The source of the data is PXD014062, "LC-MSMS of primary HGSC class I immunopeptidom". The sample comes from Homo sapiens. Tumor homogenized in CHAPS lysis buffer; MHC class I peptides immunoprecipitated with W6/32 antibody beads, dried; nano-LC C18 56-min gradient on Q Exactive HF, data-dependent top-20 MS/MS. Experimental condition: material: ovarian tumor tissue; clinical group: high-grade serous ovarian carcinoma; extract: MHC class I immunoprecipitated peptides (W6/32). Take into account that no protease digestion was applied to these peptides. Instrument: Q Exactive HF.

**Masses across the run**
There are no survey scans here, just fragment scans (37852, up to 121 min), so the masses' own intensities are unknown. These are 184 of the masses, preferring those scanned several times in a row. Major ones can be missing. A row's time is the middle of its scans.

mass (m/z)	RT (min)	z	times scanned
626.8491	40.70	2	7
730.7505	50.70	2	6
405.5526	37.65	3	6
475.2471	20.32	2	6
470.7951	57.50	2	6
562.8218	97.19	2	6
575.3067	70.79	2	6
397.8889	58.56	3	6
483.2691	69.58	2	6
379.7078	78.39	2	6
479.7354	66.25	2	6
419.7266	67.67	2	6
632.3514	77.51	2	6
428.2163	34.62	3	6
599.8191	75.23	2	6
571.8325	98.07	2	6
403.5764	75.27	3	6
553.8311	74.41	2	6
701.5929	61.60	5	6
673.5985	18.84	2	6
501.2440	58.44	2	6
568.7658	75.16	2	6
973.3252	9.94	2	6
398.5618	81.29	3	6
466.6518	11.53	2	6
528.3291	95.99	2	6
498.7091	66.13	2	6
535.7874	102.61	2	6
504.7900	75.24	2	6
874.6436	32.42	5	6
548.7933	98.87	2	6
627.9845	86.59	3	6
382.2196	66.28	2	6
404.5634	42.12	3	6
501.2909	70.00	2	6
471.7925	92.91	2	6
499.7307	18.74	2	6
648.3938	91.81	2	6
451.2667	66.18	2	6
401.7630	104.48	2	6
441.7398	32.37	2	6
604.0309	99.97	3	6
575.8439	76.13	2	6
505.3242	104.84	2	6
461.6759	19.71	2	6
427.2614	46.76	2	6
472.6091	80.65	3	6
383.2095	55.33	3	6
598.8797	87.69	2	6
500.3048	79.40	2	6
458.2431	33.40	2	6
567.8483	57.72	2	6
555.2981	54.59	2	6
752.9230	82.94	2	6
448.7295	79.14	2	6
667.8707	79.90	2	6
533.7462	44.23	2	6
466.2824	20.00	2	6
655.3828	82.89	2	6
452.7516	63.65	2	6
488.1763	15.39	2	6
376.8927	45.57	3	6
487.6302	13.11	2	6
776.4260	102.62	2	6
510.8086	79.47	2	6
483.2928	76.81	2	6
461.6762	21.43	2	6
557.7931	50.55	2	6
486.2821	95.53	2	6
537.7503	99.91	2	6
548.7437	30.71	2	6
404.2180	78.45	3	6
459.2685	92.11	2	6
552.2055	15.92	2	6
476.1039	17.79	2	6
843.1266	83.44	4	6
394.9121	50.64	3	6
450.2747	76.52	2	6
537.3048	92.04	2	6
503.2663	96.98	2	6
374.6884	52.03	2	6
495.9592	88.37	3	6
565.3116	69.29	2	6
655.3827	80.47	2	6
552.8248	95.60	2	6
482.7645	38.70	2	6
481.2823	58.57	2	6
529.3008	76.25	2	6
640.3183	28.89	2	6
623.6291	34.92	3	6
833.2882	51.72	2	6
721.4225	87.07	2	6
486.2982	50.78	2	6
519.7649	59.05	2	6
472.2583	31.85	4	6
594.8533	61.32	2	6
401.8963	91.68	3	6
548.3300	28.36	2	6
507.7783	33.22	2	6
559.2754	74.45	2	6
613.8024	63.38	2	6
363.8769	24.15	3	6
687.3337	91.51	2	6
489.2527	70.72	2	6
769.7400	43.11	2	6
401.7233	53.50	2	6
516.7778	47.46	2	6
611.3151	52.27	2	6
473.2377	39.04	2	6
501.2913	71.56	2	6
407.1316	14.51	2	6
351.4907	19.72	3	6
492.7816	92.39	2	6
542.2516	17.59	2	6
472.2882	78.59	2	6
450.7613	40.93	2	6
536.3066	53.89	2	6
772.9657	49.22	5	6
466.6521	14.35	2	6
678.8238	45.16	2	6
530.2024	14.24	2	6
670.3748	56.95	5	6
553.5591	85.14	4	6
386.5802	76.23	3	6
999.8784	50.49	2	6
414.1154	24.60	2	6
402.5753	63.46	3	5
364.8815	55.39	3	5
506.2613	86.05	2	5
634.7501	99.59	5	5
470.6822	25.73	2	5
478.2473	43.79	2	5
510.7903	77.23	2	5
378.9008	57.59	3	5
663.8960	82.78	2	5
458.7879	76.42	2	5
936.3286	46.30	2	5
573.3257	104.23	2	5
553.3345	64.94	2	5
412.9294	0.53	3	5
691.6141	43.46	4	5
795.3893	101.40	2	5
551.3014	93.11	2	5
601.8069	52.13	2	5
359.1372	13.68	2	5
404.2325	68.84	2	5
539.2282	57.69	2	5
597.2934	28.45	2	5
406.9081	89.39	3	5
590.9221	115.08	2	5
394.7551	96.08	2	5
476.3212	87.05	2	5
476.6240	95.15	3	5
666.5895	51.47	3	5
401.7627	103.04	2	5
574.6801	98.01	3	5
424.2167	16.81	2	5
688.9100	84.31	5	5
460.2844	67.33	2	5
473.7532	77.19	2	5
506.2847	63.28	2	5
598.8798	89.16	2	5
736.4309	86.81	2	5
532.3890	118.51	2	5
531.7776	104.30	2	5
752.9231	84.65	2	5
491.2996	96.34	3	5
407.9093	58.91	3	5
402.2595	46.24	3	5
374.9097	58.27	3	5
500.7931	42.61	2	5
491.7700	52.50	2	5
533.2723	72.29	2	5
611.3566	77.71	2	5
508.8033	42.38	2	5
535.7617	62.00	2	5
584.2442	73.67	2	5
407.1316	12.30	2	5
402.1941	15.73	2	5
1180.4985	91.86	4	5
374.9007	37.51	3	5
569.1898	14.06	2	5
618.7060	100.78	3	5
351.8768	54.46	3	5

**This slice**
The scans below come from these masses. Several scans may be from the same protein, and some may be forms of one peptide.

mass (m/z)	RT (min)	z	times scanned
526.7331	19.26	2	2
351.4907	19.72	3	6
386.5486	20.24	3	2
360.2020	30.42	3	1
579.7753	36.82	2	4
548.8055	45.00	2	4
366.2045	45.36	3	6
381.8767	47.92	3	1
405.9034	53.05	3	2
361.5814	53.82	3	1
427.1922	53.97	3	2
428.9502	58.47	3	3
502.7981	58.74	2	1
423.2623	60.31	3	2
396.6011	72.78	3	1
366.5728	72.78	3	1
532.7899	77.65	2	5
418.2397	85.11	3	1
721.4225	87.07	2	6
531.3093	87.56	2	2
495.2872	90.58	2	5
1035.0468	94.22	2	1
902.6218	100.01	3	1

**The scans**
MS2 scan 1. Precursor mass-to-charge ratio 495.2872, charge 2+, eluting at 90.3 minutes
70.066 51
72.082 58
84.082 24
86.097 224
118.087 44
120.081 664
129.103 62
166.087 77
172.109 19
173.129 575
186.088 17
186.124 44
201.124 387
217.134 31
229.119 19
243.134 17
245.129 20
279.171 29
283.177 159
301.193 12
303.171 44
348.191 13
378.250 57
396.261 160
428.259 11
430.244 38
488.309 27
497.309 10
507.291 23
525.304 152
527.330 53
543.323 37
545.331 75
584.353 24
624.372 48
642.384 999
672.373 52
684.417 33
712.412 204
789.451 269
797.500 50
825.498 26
Peaks accounted for: 70.07 -> Imm-P | 72.08 -> Imm-V | 84.08 -> Imm-K-NH3 | 86.10 -> Imm-L/I | 118.09 -> y1 | 120.08 -> Imm-F | 173.13 -> a2 | 186.12 -> GK internal | 201.12 -> b2 | 217.13 -> FP-CO internal | 229.12 -> y2-H2O | 243.13 -> LE internal | 245.13 -> FP internal | 283.18 -> PGK internal | 348.19 -> b3 | 396.26 -> PGKL internal | 430.24 -> FPGK internal | 488.31 -> y4 | 525.30 -> PGKLE internal | 545.33 -> y5 | 624.37 -> y6-H2O | 642.38 -> y6 | 789.45 -> y7
Suggested sequence: SLFPGKLEV (99%)
Source protein: Protein flightless-1 homolog (FLII, Q13045)

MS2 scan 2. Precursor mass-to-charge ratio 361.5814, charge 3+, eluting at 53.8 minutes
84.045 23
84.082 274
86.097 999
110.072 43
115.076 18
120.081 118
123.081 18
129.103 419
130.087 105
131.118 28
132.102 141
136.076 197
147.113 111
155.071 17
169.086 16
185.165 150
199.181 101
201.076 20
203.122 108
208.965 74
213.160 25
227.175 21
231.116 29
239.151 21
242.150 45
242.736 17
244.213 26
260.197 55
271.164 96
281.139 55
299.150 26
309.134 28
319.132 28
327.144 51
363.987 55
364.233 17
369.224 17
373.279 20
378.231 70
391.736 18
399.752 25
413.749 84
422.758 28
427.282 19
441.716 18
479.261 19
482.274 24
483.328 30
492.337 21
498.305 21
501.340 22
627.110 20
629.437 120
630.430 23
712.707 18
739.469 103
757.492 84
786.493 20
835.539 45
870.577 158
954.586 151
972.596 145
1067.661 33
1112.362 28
Peaks accounted for: 84.05 -> Imm-Q-NH3 | 84.08 -> Imm-K-NH3 | 86.10 -> Imm-L/I | 129.10 -> y1-H2O | 130.09 -> y1-NH3 | 147.11 -> y1 | 185.17 -> a2 | 213.16 -> b2 | 260.20 -> y2 | 373.28 -> y3 | 427.28 -> y7-NH3++ | 483.33 -> y4-H2O | 492.34 -> y8++ | 498.31 -> LQKQ internal | 501.34 -> y4 | 629.44 -> y5 | 757.49 -> y6 | 870.58 -> y7
Suggested sequence: VLLQKQILK (99%)
Source protein: Importin-8 (IPO8, O15397)

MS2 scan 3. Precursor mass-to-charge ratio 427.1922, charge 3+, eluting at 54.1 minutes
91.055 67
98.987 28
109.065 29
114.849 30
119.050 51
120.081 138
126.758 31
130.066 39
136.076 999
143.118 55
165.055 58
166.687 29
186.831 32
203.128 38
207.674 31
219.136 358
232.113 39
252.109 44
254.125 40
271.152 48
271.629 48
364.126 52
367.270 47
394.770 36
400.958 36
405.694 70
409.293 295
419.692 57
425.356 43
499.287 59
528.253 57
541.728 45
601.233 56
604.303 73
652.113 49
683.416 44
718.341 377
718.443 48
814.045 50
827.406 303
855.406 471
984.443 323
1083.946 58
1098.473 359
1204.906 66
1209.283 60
Peaks accounted for: 120.08 -> Imm-F | 136.08 -> Imm-Y | 252.11 -> NH internal | 254.13 -> b2-NH3 | 271.15 -> b2 | 419.69 -> b6-NH3++ | 604.30 -> b4 | 718.34 -> b5 | 827.41 -> a6 | 855.41 -> b6 | 984.44 -> b7 | 1098.47 -> b8
Suggested sequence: NRWFNHENY (99%)
Source protein: Flavin-containing monooxygenase 2 (FMO2, Q99518)

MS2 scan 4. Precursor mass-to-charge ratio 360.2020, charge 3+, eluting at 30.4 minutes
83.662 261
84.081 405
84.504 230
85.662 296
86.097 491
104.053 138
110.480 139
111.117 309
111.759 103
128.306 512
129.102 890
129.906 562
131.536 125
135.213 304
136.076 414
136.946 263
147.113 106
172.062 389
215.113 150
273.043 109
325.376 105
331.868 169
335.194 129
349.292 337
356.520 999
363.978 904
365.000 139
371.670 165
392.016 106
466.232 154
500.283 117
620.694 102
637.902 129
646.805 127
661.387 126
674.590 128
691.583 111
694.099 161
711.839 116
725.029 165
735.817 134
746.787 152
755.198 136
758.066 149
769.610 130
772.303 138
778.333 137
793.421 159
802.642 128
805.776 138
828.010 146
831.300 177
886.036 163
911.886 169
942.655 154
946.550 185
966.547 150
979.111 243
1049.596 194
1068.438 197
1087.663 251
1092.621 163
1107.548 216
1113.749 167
Peaks accounted for: 84.08 -> Imm-K-NH3 | 86.10 -> Imm-L/I | 104.05 -> Imm-M | 129.10 -> y1-H2O | 147.11 -> y1 | 335.19 -> y3 | 466.23 -> y4 | 500.28 -> b5
Suggested sequence: KVNTGLMTSK (90%)
Source protein: CAP-Gly domain-containing linker protein 4 (CLIP4, Q8N3C7)

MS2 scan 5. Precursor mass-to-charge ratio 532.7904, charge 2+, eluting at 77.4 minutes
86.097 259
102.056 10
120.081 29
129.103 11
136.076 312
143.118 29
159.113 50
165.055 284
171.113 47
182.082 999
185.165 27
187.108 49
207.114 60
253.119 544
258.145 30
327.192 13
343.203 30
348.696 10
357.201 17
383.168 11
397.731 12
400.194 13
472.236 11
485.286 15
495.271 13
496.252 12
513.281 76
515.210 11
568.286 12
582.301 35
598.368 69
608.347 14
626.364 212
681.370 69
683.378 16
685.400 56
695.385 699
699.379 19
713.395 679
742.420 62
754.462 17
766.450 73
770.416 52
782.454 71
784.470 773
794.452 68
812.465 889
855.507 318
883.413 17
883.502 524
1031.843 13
Peaks accounted for: 86.10 -> Imm-L/I | 102.06 -> a1 | 136.08 -> Imm-Y | 143.12 -> VA-CO internal | 159.11 -> SV-CO internal | 171.11 -> VA internal | 182.08 -> y1 | 187.11 -> SV internal | 253.12 -> y2 | 258.15 -> SVA internal | 357.20 -> b6++ | 383.17 -> b3-NH3 | 397.73 -> b7-H2O++ | 400.19 -> b3 | 485.29 -> a4 | 495.27 -> b4-H2O | 496.25 -> b4-NH3 | 513.28 -> b4 | 598.37 -> a5 | 608.35 -> b5-H2O | 626.36 -> b5 | 685.40 -> a6 | 695.39 -> b6-H2O | 713.40 -> b6 | 784.47 -> a7 | 794.45 -> b7-H2O | 812.47 -> b7 | 855.51 -> a8 | 883.50 -> b8
Suggested sequence: ERNLLSVAY (99%)
Source protein: 14-3-3 protein gamma (YWHAG, P61981) (or a close relative)

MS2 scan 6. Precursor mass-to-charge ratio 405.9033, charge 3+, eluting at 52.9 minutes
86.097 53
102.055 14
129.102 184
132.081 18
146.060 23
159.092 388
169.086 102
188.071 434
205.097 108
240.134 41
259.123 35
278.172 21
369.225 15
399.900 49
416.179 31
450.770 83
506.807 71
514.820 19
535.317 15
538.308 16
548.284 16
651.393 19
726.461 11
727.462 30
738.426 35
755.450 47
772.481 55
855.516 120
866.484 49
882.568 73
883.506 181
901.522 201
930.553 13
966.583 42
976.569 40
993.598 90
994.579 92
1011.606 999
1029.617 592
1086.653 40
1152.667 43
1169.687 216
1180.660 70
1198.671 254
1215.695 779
Peaks accounted for: 86.10 -> Imm-L/I | 102.06 -> a1 | 159.09 -> Imm-W | 205.10 -> y1 | 278.17 -> b4++ | 369.23 -> b6-H2O++ | 399.90 -> parent-H2O+++ | 535.32 -> y8-NH3++ | 538.31 -> b4-NH3 | 548.28 -> y4 | 651.39 -> b5-NH3 | 727.46 -> a6 | 738.43 -> b6-NH3 | 755.45 -> b6 | 855.52 -> a7 | 866.48 -> b7-NH3 | 883.51 -> b7 | 930.55 -> y7 | 993.60 -> b8-H2O | 994.58 -> b8-NH3 | 1011.61 -> b8 | 1086.65 -> y8 | 1215.70 -> parent
Suggested sequence: ERLRISQKW (99%)
Source protein: von Willebrand factor (VWF, P04275)

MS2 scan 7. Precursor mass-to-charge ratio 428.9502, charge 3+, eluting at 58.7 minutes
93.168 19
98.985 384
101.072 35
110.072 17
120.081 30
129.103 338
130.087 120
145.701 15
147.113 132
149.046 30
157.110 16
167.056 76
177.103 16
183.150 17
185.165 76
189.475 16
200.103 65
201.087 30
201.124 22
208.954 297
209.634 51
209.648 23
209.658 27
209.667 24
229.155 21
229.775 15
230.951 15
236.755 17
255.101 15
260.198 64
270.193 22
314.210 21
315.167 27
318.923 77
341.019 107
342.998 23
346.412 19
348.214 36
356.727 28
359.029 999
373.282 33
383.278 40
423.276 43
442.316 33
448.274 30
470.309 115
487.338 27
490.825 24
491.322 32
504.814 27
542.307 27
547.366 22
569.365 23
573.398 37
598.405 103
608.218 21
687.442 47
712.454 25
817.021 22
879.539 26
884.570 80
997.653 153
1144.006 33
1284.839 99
Peaks accounted for: 129.10 -> y1-H2O | 130.09 -> y1-NH3 | 147.11 -> y1 | 260.20 -> y2 | 348.21 -> b6-NH3++ | 356.73 -> b6++ | 373.28 -> y3 | 423.28 -> parent-NH3+++ | 442.32 -> a4 | 448.27 -> b8-NH3++ | 470.31 -> b4 | 504.81 -> b9-NH3++ | 573.40 -> y5 | 598.41 -> b5 | 687.44 -> y6 | 712.45 -> b6 | 1284.84 -> parent
Suggested sequence: RTVLKNLSLLK (99%)
Source protein: TP53-target gene 5 protein (TP53TG5, Q9Y2B4)

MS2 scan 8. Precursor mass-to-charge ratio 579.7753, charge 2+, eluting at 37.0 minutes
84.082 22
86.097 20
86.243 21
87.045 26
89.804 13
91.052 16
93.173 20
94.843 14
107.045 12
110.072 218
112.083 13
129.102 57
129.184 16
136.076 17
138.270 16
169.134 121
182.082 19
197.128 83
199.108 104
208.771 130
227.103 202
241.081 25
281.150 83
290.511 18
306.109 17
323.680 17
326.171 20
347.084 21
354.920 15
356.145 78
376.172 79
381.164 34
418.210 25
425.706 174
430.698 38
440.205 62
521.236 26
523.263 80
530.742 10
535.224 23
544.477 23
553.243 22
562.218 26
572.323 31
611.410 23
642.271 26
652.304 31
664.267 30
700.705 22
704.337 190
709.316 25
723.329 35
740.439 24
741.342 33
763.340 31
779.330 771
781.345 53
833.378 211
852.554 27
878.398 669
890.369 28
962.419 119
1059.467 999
Peaks accounted for: 110.07 -> Imm-H | 136.08 -> Imm-Y | 169.13 -> a2 | 182.08 -> y1 | 197.13 -> b2 | 199.11 -> PE-CO internal | 227.10 -> PE internal | 281.15 -> y2 | 326.17 -> b3 | 356.15 -> PEE internal | 418.21 -> y3 | 430.70 -> b9-H2O++ | 521.24 -> y10-H2O++ | 704.34 -> y7 | 723.33 -> b8-H2O | 741.34 -> b8 | 833.38 -> y8 | 878.40 -> b9 | 962.42 -> y9 | 1059.47 -> y10
Suggested sequence: VPEEGGATHVY (99%)
Source protein: A-kinase-interacting protein 1 (AKIP1, Q9NQ31)

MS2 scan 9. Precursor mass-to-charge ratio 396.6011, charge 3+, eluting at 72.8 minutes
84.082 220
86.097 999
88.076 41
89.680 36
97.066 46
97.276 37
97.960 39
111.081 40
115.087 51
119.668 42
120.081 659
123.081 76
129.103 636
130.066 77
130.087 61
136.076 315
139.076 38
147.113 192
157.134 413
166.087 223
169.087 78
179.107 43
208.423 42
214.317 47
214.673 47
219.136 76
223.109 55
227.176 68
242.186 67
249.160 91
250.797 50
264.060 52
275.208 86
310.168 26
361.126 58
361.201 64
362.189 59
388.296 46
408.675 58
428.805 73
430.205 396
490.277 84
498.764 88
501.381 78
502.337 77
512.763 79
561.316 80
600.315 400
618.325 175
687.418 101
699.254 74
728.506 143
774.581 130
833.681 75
Peaks accounted for: 84.08 -> Imm-K-NH3 | 86.10 -> Imm-L/I | 120.08 -> Imm-F | 129.10 -> y1-H2O | 130.09 -> y1-NH3 | 147.11 -> y1 | 157.13 -> a2 | 275.21 -> y2 | 388.30 -> y3 | 428.81 -> y7++ | 501.38 -> y4 | 502.34 -> y8++ | 687.42 -> b6 | 728.51 -> y6
Suggested sequence: ALFKNLLLKK (99%)
Source protein: Signal transducer and activator of transcription 6 (STAT6, P42226)

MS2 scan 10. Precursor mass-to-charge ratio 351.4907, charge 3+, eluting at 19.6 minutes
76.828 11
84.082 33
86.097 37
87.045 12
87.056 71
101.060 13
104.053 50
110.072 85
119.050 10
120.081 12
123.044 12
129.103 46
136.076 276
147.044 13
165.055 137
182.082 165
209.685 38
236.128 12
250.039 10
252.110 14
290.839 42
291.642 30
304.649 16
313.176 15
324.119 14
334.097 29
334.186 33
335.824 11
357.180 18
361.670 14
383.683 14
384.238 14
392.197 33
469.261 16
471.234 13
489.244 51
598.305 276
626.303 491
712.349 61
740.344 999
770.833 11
Peaks accounted for: 87.06 -> Imm-N | 104.05 -> Imm-M | 110.07 -> Imm-H | 136.08 -> Imm-Y | 182.08 -> y1 | 252.11 -> HN internal | 304.65 -> b6-H2O++ | 361.67 -> b7-H2O++ | 471.23 -> b5-H2O | 489.24 -> b5 | 598.31 -> a6 | 626.30 -> b6 | 712.35 -> a7 | 740.34 -> b7
Suggested sequence: SRSGTHNMY (99%)
Source protein: Large ribosomal subunit protein eL20 (RPL18A, Q02543)

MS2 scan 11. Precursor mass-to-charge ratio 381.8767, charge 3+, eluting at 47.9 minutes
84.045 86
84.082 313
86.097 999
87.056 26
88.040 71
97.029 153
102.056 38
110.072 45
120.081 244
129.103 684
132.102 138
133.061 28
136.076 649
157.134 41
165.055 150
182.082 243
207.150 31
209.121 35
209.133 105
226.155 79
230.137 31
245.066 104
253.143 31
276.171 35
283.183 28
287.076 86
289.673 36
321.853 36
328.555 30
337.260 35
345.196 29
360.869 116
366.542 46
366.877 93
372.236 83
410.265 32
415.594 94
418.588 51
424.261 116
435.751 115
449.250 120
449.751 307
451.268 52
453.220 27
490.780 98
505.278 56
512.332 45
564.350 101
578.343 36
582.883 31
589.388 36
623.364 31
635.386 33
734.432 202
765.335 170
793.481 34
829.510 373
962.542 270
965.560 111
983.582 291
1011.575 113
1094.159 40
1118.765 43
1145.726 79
Peaks accounted for: 84.08 -> Imm-K-NH3 | 86.10 -> Imm-L/I | 88.04 -> Imm-D | 120.08 -> Imm-F | 136.08 -> Imm-Y | 182.08 -> y1 | 230.14 -> b4++ | 372.24 -> b3 | 424.26 -> b7++ | 734.43 -> b6 | 829.51 -> b7-H2O | 962.54 -> b8
Suggested sequence: SRKSFKLDY (98%)
Source protein: N-acyl-phosphatidylethanolamine-hydrolyzing phospholipase D (NAPEPLD, Q6IQ20)

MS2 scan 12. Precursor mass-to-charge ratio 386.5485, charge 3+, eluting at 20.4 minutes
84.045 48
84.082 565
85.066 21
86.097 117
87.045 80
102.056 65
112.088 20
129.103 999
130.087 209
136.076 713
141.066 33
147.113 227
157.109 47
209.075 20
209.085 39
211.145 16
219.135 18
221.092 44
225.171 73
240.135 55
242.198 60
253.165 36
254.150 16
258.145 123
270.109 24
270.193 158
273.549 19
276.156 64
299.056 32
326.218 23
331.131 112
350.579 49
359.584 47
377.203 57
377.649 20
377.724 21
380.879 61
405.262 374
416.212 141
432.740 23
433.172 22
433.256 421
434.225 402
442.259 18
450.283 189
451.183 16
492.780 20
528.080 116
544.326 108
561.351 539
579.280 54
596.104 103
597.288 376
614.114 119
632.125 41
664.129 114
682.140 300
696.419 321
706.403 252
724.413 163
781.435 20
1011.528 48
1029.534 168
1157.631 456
Peaks accounted for: 84.05 -> Imm-E-H2O | 84.08 -> Imm-K-NH3 | 86.10 -> Imm-L/I | 102.06 -> Imm-E | 112.09 -> Imm-R-NH3 | 129.10 -> y1-H2O | 130.09 -> y1-NH3 | 136.08 -> Imm-Y | 147.11 -> y1 | 221.09 -> YG internal | 242.20 -> a2 | 253.17 -> b2-NH3 | 258.15 -> y2-H2O | 270.19 -> b2 | 276.16 -> y2 | 377.20 -> y3 | 405.26 -> a3 | 416.21 -> y4-H2O | 432.74 -> b7-H2O++ | 433.26 -> b3 | 434.23 -> y4 | 451.18 -> YGTE internal | 544.33 -> b4-NH3 | 561.35 -> b4 | 579.28 -> y5-H2O | 597.29 -> y5 | 696.42 -> a5 | 706.40 -> b5-H2O | 724.41 -> b5 | 781.44 -> b6 | 1011.53 -> b8 | 1157.63 -> parent
Suggested sequence: RLYKYGTEK (99%)
Source protein: Partitioning defective 6 homolog beta (PARD6B, Q9BYG5)

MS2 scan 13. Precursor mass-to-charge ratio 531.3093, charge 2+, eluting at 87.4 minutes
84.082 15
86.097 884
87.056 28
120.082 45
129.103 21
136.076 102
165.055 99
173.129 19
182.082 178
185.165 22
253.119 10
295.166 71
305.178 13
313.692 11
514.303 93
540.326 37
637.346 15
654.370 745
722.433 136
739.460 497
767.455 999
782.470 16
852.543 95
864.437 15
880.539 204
Peaks accounted for: 86.10 -> Imm-L/I | 87.06 -> a1 | 136.08 -> Imm-Y | 182.08 -> y1 | 295.17 -> y2 | 540.33 -> b5 | 637.35 -> b6-NH3 | 654.37 -> b6 | 739.46 -> a7 | 767.46 -> b7 | 852.54 -> a8 | 880.54 -> b8
Suggested sequence: NRVGLNLLY (99%)
Source protein: Sorting nexin-17 (SNX17, Q15036)

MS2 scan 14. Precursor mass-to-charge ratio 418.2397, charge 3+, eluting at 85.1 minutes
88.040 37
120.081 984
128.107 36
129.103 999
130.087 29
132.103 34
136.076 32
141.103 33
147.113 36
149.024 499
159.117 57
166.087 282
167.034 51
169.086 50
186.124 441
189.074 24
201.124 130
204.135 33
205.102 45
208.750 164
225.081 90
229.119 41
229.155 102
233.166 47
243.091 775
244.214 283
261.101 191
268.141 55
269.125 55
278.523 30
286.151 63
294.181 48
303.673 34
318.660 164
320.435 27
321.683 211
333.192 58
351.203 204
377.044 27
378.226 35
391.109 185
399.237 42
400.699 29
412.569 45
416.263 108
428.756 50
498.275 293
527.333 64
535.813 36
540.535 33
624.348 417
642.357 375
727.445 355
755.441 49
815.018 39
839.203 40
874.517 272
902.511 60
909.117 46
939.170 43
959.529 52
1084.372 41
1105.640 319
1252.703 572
Peaks accounted for: 88.04 -> Imm-D | 120.08 -> Imm-F | 166.09 -> y1 | 268.14 -> b2-H2O | 269.13 -> b2-NH3 | 286.15 -> b2 | 294.18 -> y2 | 321.68 -> b5++ | 333.19 -> y3-H2O | 351.20 -> y3 | 378.23 -> b6++ | 399.24 -> b3 | 412.57 -> parent-NH3+++ | 498.28 -> y4 | 527.33 -> b4 | 624.35 -> b5-H2O | 642.36 -> b5 | 727.45 -> a6 | 755.44 -> b6 | 874.52 -> a7 | 902.51 -> b7 | 959.53 -> b8 | 1252.70 -> parent
Suggested sequence: ERLKDLFGKF (99%)
Source protein: Polyadenylate-binding protein 1 (PABPC1, P11940) (or a close relative)

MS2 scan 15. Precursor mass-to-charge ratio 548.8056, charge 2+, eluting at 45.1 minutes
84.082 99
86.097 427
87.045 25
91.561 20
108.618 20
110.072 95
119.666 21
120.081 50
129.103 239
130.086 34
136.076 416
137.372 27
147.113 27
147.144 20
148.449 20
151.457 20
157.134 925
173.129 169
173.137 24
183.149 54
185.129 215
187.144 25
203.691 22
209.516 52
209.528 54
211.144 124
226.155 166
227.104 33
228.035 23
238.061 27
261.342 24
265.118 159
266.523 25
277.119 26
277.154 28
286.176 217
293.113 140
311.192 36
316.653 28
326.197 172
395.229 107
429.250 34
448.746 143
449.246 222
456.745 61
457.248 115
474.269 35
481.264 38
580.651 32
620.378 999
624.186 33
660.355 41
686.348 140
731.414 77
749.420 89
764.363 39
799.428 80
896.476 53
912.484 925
Peaks accounted for: 84.08 -> Imm-K-NH3 | 86.10 -> Imm-L/I | 120.08 -> Imm-F | 129.10 -> y1-H2O | 130.09 -> y1-NH3 | 136.08 -> Imm-Y | 147.11 -> y1 | 157.13 -> a2 | 185.13 -> b2 | 226.16 -> PK internal | 227.10 -> EP internal | 265.12 -> YE-CO internal | 277.15 -> y2-NH3 | 293.11 -> YE internal | 395.23 -> y3 | 456.75 -> y7++ | 474.27 -> PKTF internal | 620.38 -> y5 | 731.41 -> y6-H2O | 749.42 -> y6 | 912.48 -> y7
Suggested sequence: AIYEPKTFK (99%)
Source protein: Large ribosomal subunit protein bL20m (MRPL20, Q9BYC9)

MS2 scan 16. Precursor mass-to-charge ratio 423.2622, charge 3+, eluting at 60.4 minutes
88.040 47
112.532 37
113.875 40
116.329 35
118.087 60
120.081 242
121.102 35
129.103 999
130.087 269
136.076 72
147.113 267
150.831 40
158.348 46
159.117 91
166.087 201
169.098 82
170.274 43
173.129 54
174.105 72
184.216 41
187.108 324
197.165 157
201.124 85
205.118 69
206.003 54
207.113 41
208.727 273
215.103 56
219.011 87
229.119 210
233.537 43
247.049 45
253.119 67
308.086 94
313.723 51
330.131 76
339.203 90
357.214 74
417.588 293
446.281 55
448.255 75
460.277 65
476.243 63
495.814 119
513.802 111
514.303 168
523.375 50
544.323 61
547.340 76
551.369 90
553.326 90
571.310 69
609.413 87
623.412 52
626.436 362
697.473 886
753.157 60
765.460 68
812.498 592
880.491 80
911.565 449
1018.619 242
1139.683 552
Peaks accounted for: 88.04 -> Imm-D | 129.10 -> y1-H2O | 130.09 -> y1-NH3 | 147.11 -> y1 | 169.10 -> AP internal | 187.11 -> DV-CO internal | 201.12 -> LD-CO internal | 215.10 -> DV internal | 229.12 -> LD internal | 313.72 -> y5++ | 330.13 -> DVD internal | 339.20 -> b3-H2O | 357.21 -> b3 | 417.59 -> parent-NH3+++ | 448.26 -> b8++ | 513.80 -> y9++ | 571.31 -> b5 | 609.41 -> y5-NH3 | 626.44 -> y5 | 697.47 -> y6 | 812.50 -> y7 | 911.57 -> y8 | 1139.68 -> y10
Suggested sequence: KLDVDAPRLLK (99%)
Source protein: SEC14-like protein 1 (SEC14L1, Q92503)

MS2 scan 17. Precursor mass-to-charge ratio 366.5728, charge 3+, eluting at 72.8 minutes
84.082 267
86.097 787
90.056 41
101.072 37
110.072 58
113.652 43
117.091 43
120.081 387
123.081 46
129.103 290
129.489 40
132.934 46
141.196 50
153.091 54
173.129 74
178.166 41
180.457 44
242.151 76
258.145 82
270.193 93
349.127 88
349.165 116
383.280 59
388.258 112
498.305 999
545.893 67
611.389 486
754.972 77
Peaks accounted for: 84.08 -> Imm-K-NH3 | 86.10 -> Imm-L/I | 101.07 -> Imm-Q | 129.10 -> y1-H2O | 242.15 -> LQ internal | 258.15 -> y2-NH3 | 270.19 -> b2 | 383.28 -> b3 | 388.26 -> y3 | 498.31 -> b4 | 611.39 -> b5
Suggested sequence: RIIDLVLQK (99%)
Source protein: Importin-8 (IPO8, O15397)

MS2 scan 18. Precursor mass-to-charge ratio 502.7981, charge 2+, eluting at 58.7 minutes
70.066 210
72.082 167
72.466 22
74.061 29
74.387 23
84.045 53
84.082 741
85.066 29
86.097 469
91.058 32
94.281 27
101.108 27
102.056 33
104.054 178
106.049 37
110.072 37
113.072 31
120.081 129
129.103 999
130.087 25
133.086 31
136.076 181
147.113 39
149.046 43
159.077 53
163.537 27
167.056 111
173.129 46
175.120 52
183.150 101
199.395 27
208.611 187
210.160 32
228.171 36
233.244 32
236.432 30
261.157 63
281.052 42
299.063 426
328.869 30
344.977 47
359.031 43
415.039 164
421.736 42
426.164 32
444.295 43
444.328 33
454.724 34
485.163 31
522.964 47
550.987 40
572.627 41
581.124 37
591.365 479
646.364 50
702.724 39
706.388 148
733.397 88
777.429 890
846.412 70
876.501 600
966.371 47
Peaks accounted for: 72.08 -> Imm-V | 84.08 -> Imm-K-NH3 | 86.10 -> Imm-L/I | 101.11 -> a1 | 120.08 -> Imm-F | 175.12 -> y1 | 210.16 -> b2-H2O | 228.17 -> b2 | 444.30 -> y4 | 591.37 -> y5 | 706.39 -> y6 | 777.43 -> y7 | 876.50 -> y8
Suggested sequence: KVADFGLVR (99%)
Source protein: Non-receptor tyrosine-protein kinase TNK1 (TNK1, Q13470)

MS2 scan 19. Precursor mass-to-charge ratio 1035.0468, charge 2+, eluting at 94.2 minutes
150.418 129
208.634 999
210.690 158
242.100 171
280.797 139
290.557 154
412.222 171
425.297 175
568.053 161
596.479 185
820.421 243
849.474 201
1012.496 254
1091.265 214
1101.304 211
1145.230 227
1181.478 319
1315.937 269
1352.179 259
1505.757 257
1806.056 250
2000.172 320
Peaks accounted for: none
Suggested sequence: unidentified

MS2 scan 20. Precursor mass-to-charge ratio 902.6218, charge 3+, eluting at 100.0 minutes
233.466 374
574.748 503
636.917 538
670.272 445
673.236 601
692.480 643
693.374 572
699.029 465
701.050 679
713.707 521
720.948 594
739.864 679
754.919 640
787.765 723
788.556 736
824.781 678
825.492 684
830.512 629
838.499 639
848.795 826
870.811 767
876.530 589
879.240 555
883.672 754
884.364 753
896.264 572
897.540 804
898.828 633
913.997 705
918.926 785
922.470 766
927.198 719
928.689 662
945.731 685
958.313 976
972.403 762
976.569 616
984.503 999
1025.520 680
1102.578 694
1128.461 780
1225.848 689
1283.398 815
Peaks accounted for: none
Suggested sequence: no confident match

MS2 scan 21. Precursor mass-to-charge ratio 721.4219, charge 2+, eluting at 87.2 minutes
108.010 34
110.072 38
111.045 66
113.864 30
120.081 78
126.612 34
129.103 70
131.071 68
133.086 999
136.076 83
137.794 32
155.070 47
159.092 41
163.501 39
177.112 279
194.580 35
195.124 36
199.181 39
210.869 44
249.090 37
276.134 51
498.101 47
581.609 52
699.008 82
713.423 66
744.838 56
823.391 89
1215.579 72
Peaks accounted for: none
Suggested sequence: no confident match

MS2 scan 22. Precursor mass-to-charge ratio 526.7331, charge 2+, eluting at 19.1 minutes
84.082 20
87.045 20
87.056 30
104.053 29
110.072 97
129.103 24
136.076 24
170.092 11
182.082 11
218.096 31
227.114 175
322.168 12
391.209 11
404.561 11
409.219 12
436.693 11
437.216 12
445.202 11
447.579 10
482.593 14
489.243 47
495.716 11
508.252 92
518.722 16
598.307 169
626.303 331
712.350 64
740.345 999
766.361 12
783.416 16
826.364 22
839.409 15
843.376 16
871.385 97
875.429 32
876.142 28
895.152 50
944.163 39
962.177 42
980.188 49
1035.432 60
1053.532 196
Same neutral mass as scan 10, at another charge and at about the same time. The peaks in common include scan 10's b5, b6, b7 and y1.
Peaks accounted for: 87.06 -> Imm-N | 104.05 -> Imm-M | 110.07 -> Imm-H | 136.08 -> Imm-Y | 182.08 -> y1 | 227.11 -> b2-NH3 | 489.24 -> b5 | 598.31 -> a6 | 626.30 -> b6 | 712.35 -> a7 | 740.35 -> b7 | 871.39 -> b8
Suggested sequence: SRSGTHNMY (99%)
Source protein: Large ribosomal subunit protein eL20 (RPL18A, Q02543)

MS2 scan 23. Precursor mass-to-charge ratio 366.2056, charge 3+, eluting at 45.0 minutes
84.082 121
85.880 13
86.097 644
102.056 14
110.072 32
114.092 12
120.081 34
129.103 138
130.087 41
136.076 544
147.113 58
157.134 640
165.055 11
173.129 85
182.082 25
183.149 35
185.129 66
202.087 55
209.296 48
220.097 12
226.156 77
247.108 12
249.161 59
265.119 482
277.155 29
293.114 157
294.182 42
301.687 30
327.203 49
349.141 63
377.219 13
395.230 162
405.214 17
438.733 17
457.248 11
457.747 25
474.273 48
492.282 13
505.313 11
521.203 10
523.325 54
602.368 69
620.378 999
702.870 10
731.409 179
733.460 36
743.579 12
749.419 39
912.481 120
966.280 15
Same neutral mass as scan 15, at another charge and at about the same time. Shared peaks include that scan's b2, y1, y3, y5, y6 and y7.
Peaks accounted for: 84.08 -> Imm-K-NH3 | 86.10 -> Imm-L/I | 102.06 -> Imm-E | 120.08 -> Imm-F | 129.10 -> y1-H2O | 130.09 -> y1-NH3 | 136.08 -> Imm-Y | 147.11 -> y1 | 157.13 -> a2 | 185.13 -> b2 | 226.16 -> PK internal | 265.12 -> YE-CO internal | 277.16 -> y2-NH3 | 293.11 -> YE internal | 294.18 -> y2 | 301.69 -> y5-H2O++ | 327.20 -> PKT internal | 377.22 -> y3-H2O | 395.23 -> y3 | 474.27 -> PKTF internal | 505.31 -> y4-H2O | 523.33 -> y4 | 602.37 -> y5-H2O | 620.38 -> y5 | 731.41 -> y6-H2O | 749.42 -> y6 | 912.48 -> y7
Suggested sequence: AIYEPKTFK (99%)
Source protein: Large ribosomal subunit protein bL20m (MRPL20, Q9BYC9)

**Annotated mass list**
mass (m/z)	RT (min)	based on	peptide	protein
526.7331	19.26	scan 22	SRSGTHNMY	RPL18A
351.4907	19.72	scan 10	SRSGTHNMY	RPL18A
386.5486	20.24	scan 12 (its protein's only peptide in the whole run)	RLYKYGTEK	PARD6B (rests on one peptide)
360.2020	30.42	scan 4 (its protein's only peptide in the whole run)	KVNTGLMTSK	CLIP4 (rests on one peptide)
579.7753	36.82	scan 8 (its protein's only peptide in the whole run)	VPEEGGATHVY	AKIP1 (rests on one peptide)
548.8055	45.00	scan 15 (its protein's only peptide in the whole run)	AIYEPKTFK	MRPL20 (rests on one peptide)
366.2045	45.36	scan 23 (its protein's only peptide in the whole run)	AIYEPKTFK	MRPL20 (rests on one peptide)
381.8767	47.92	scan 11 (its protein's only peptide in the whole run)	SRKSFKLDY	NAPEPLD (rests on one peptide)
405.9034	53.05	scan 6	ERLRISQKW	VWF
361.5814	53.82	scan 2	VLLQKQILK	IPO8
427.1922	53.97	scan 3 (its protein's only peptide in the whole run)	NRWFNHENY	FMO2 (rests on one peptide)
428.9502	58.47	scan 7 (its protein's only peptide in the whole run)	RTVLKNLSLLK	TP53TG5 (rests on one peptide)
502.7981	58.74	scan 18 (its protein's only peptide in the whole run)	KVADFGLVR	TNK1 (rests on one peptide)
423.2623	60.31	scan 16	KLDVDAPRLLK	SEC14L1
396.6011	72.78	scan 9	ALFKNLLLKK	STAT6
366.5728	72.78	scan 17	RIIDLVLQK	IPO8
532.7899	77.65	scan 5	ERNLLSVAY	YWHAG (or a close relative)
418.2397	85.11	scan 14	ERLKDLFGKF	PABPC1 (or a close relative)
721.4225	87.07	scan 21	unknown	-
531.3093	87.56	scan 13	NRVGLNLLY	SNX17
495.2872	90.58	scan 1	SLFPGKLEV	FLII
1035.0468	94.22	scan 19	unknown	-
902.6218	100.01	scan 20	unknown	-

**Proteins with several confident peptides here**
- Scans 2 and 17: 2 peptides of Importin-8 (IPO8, O15397). These scans cover residues 198-206 and 638-646 of its 1037 residues.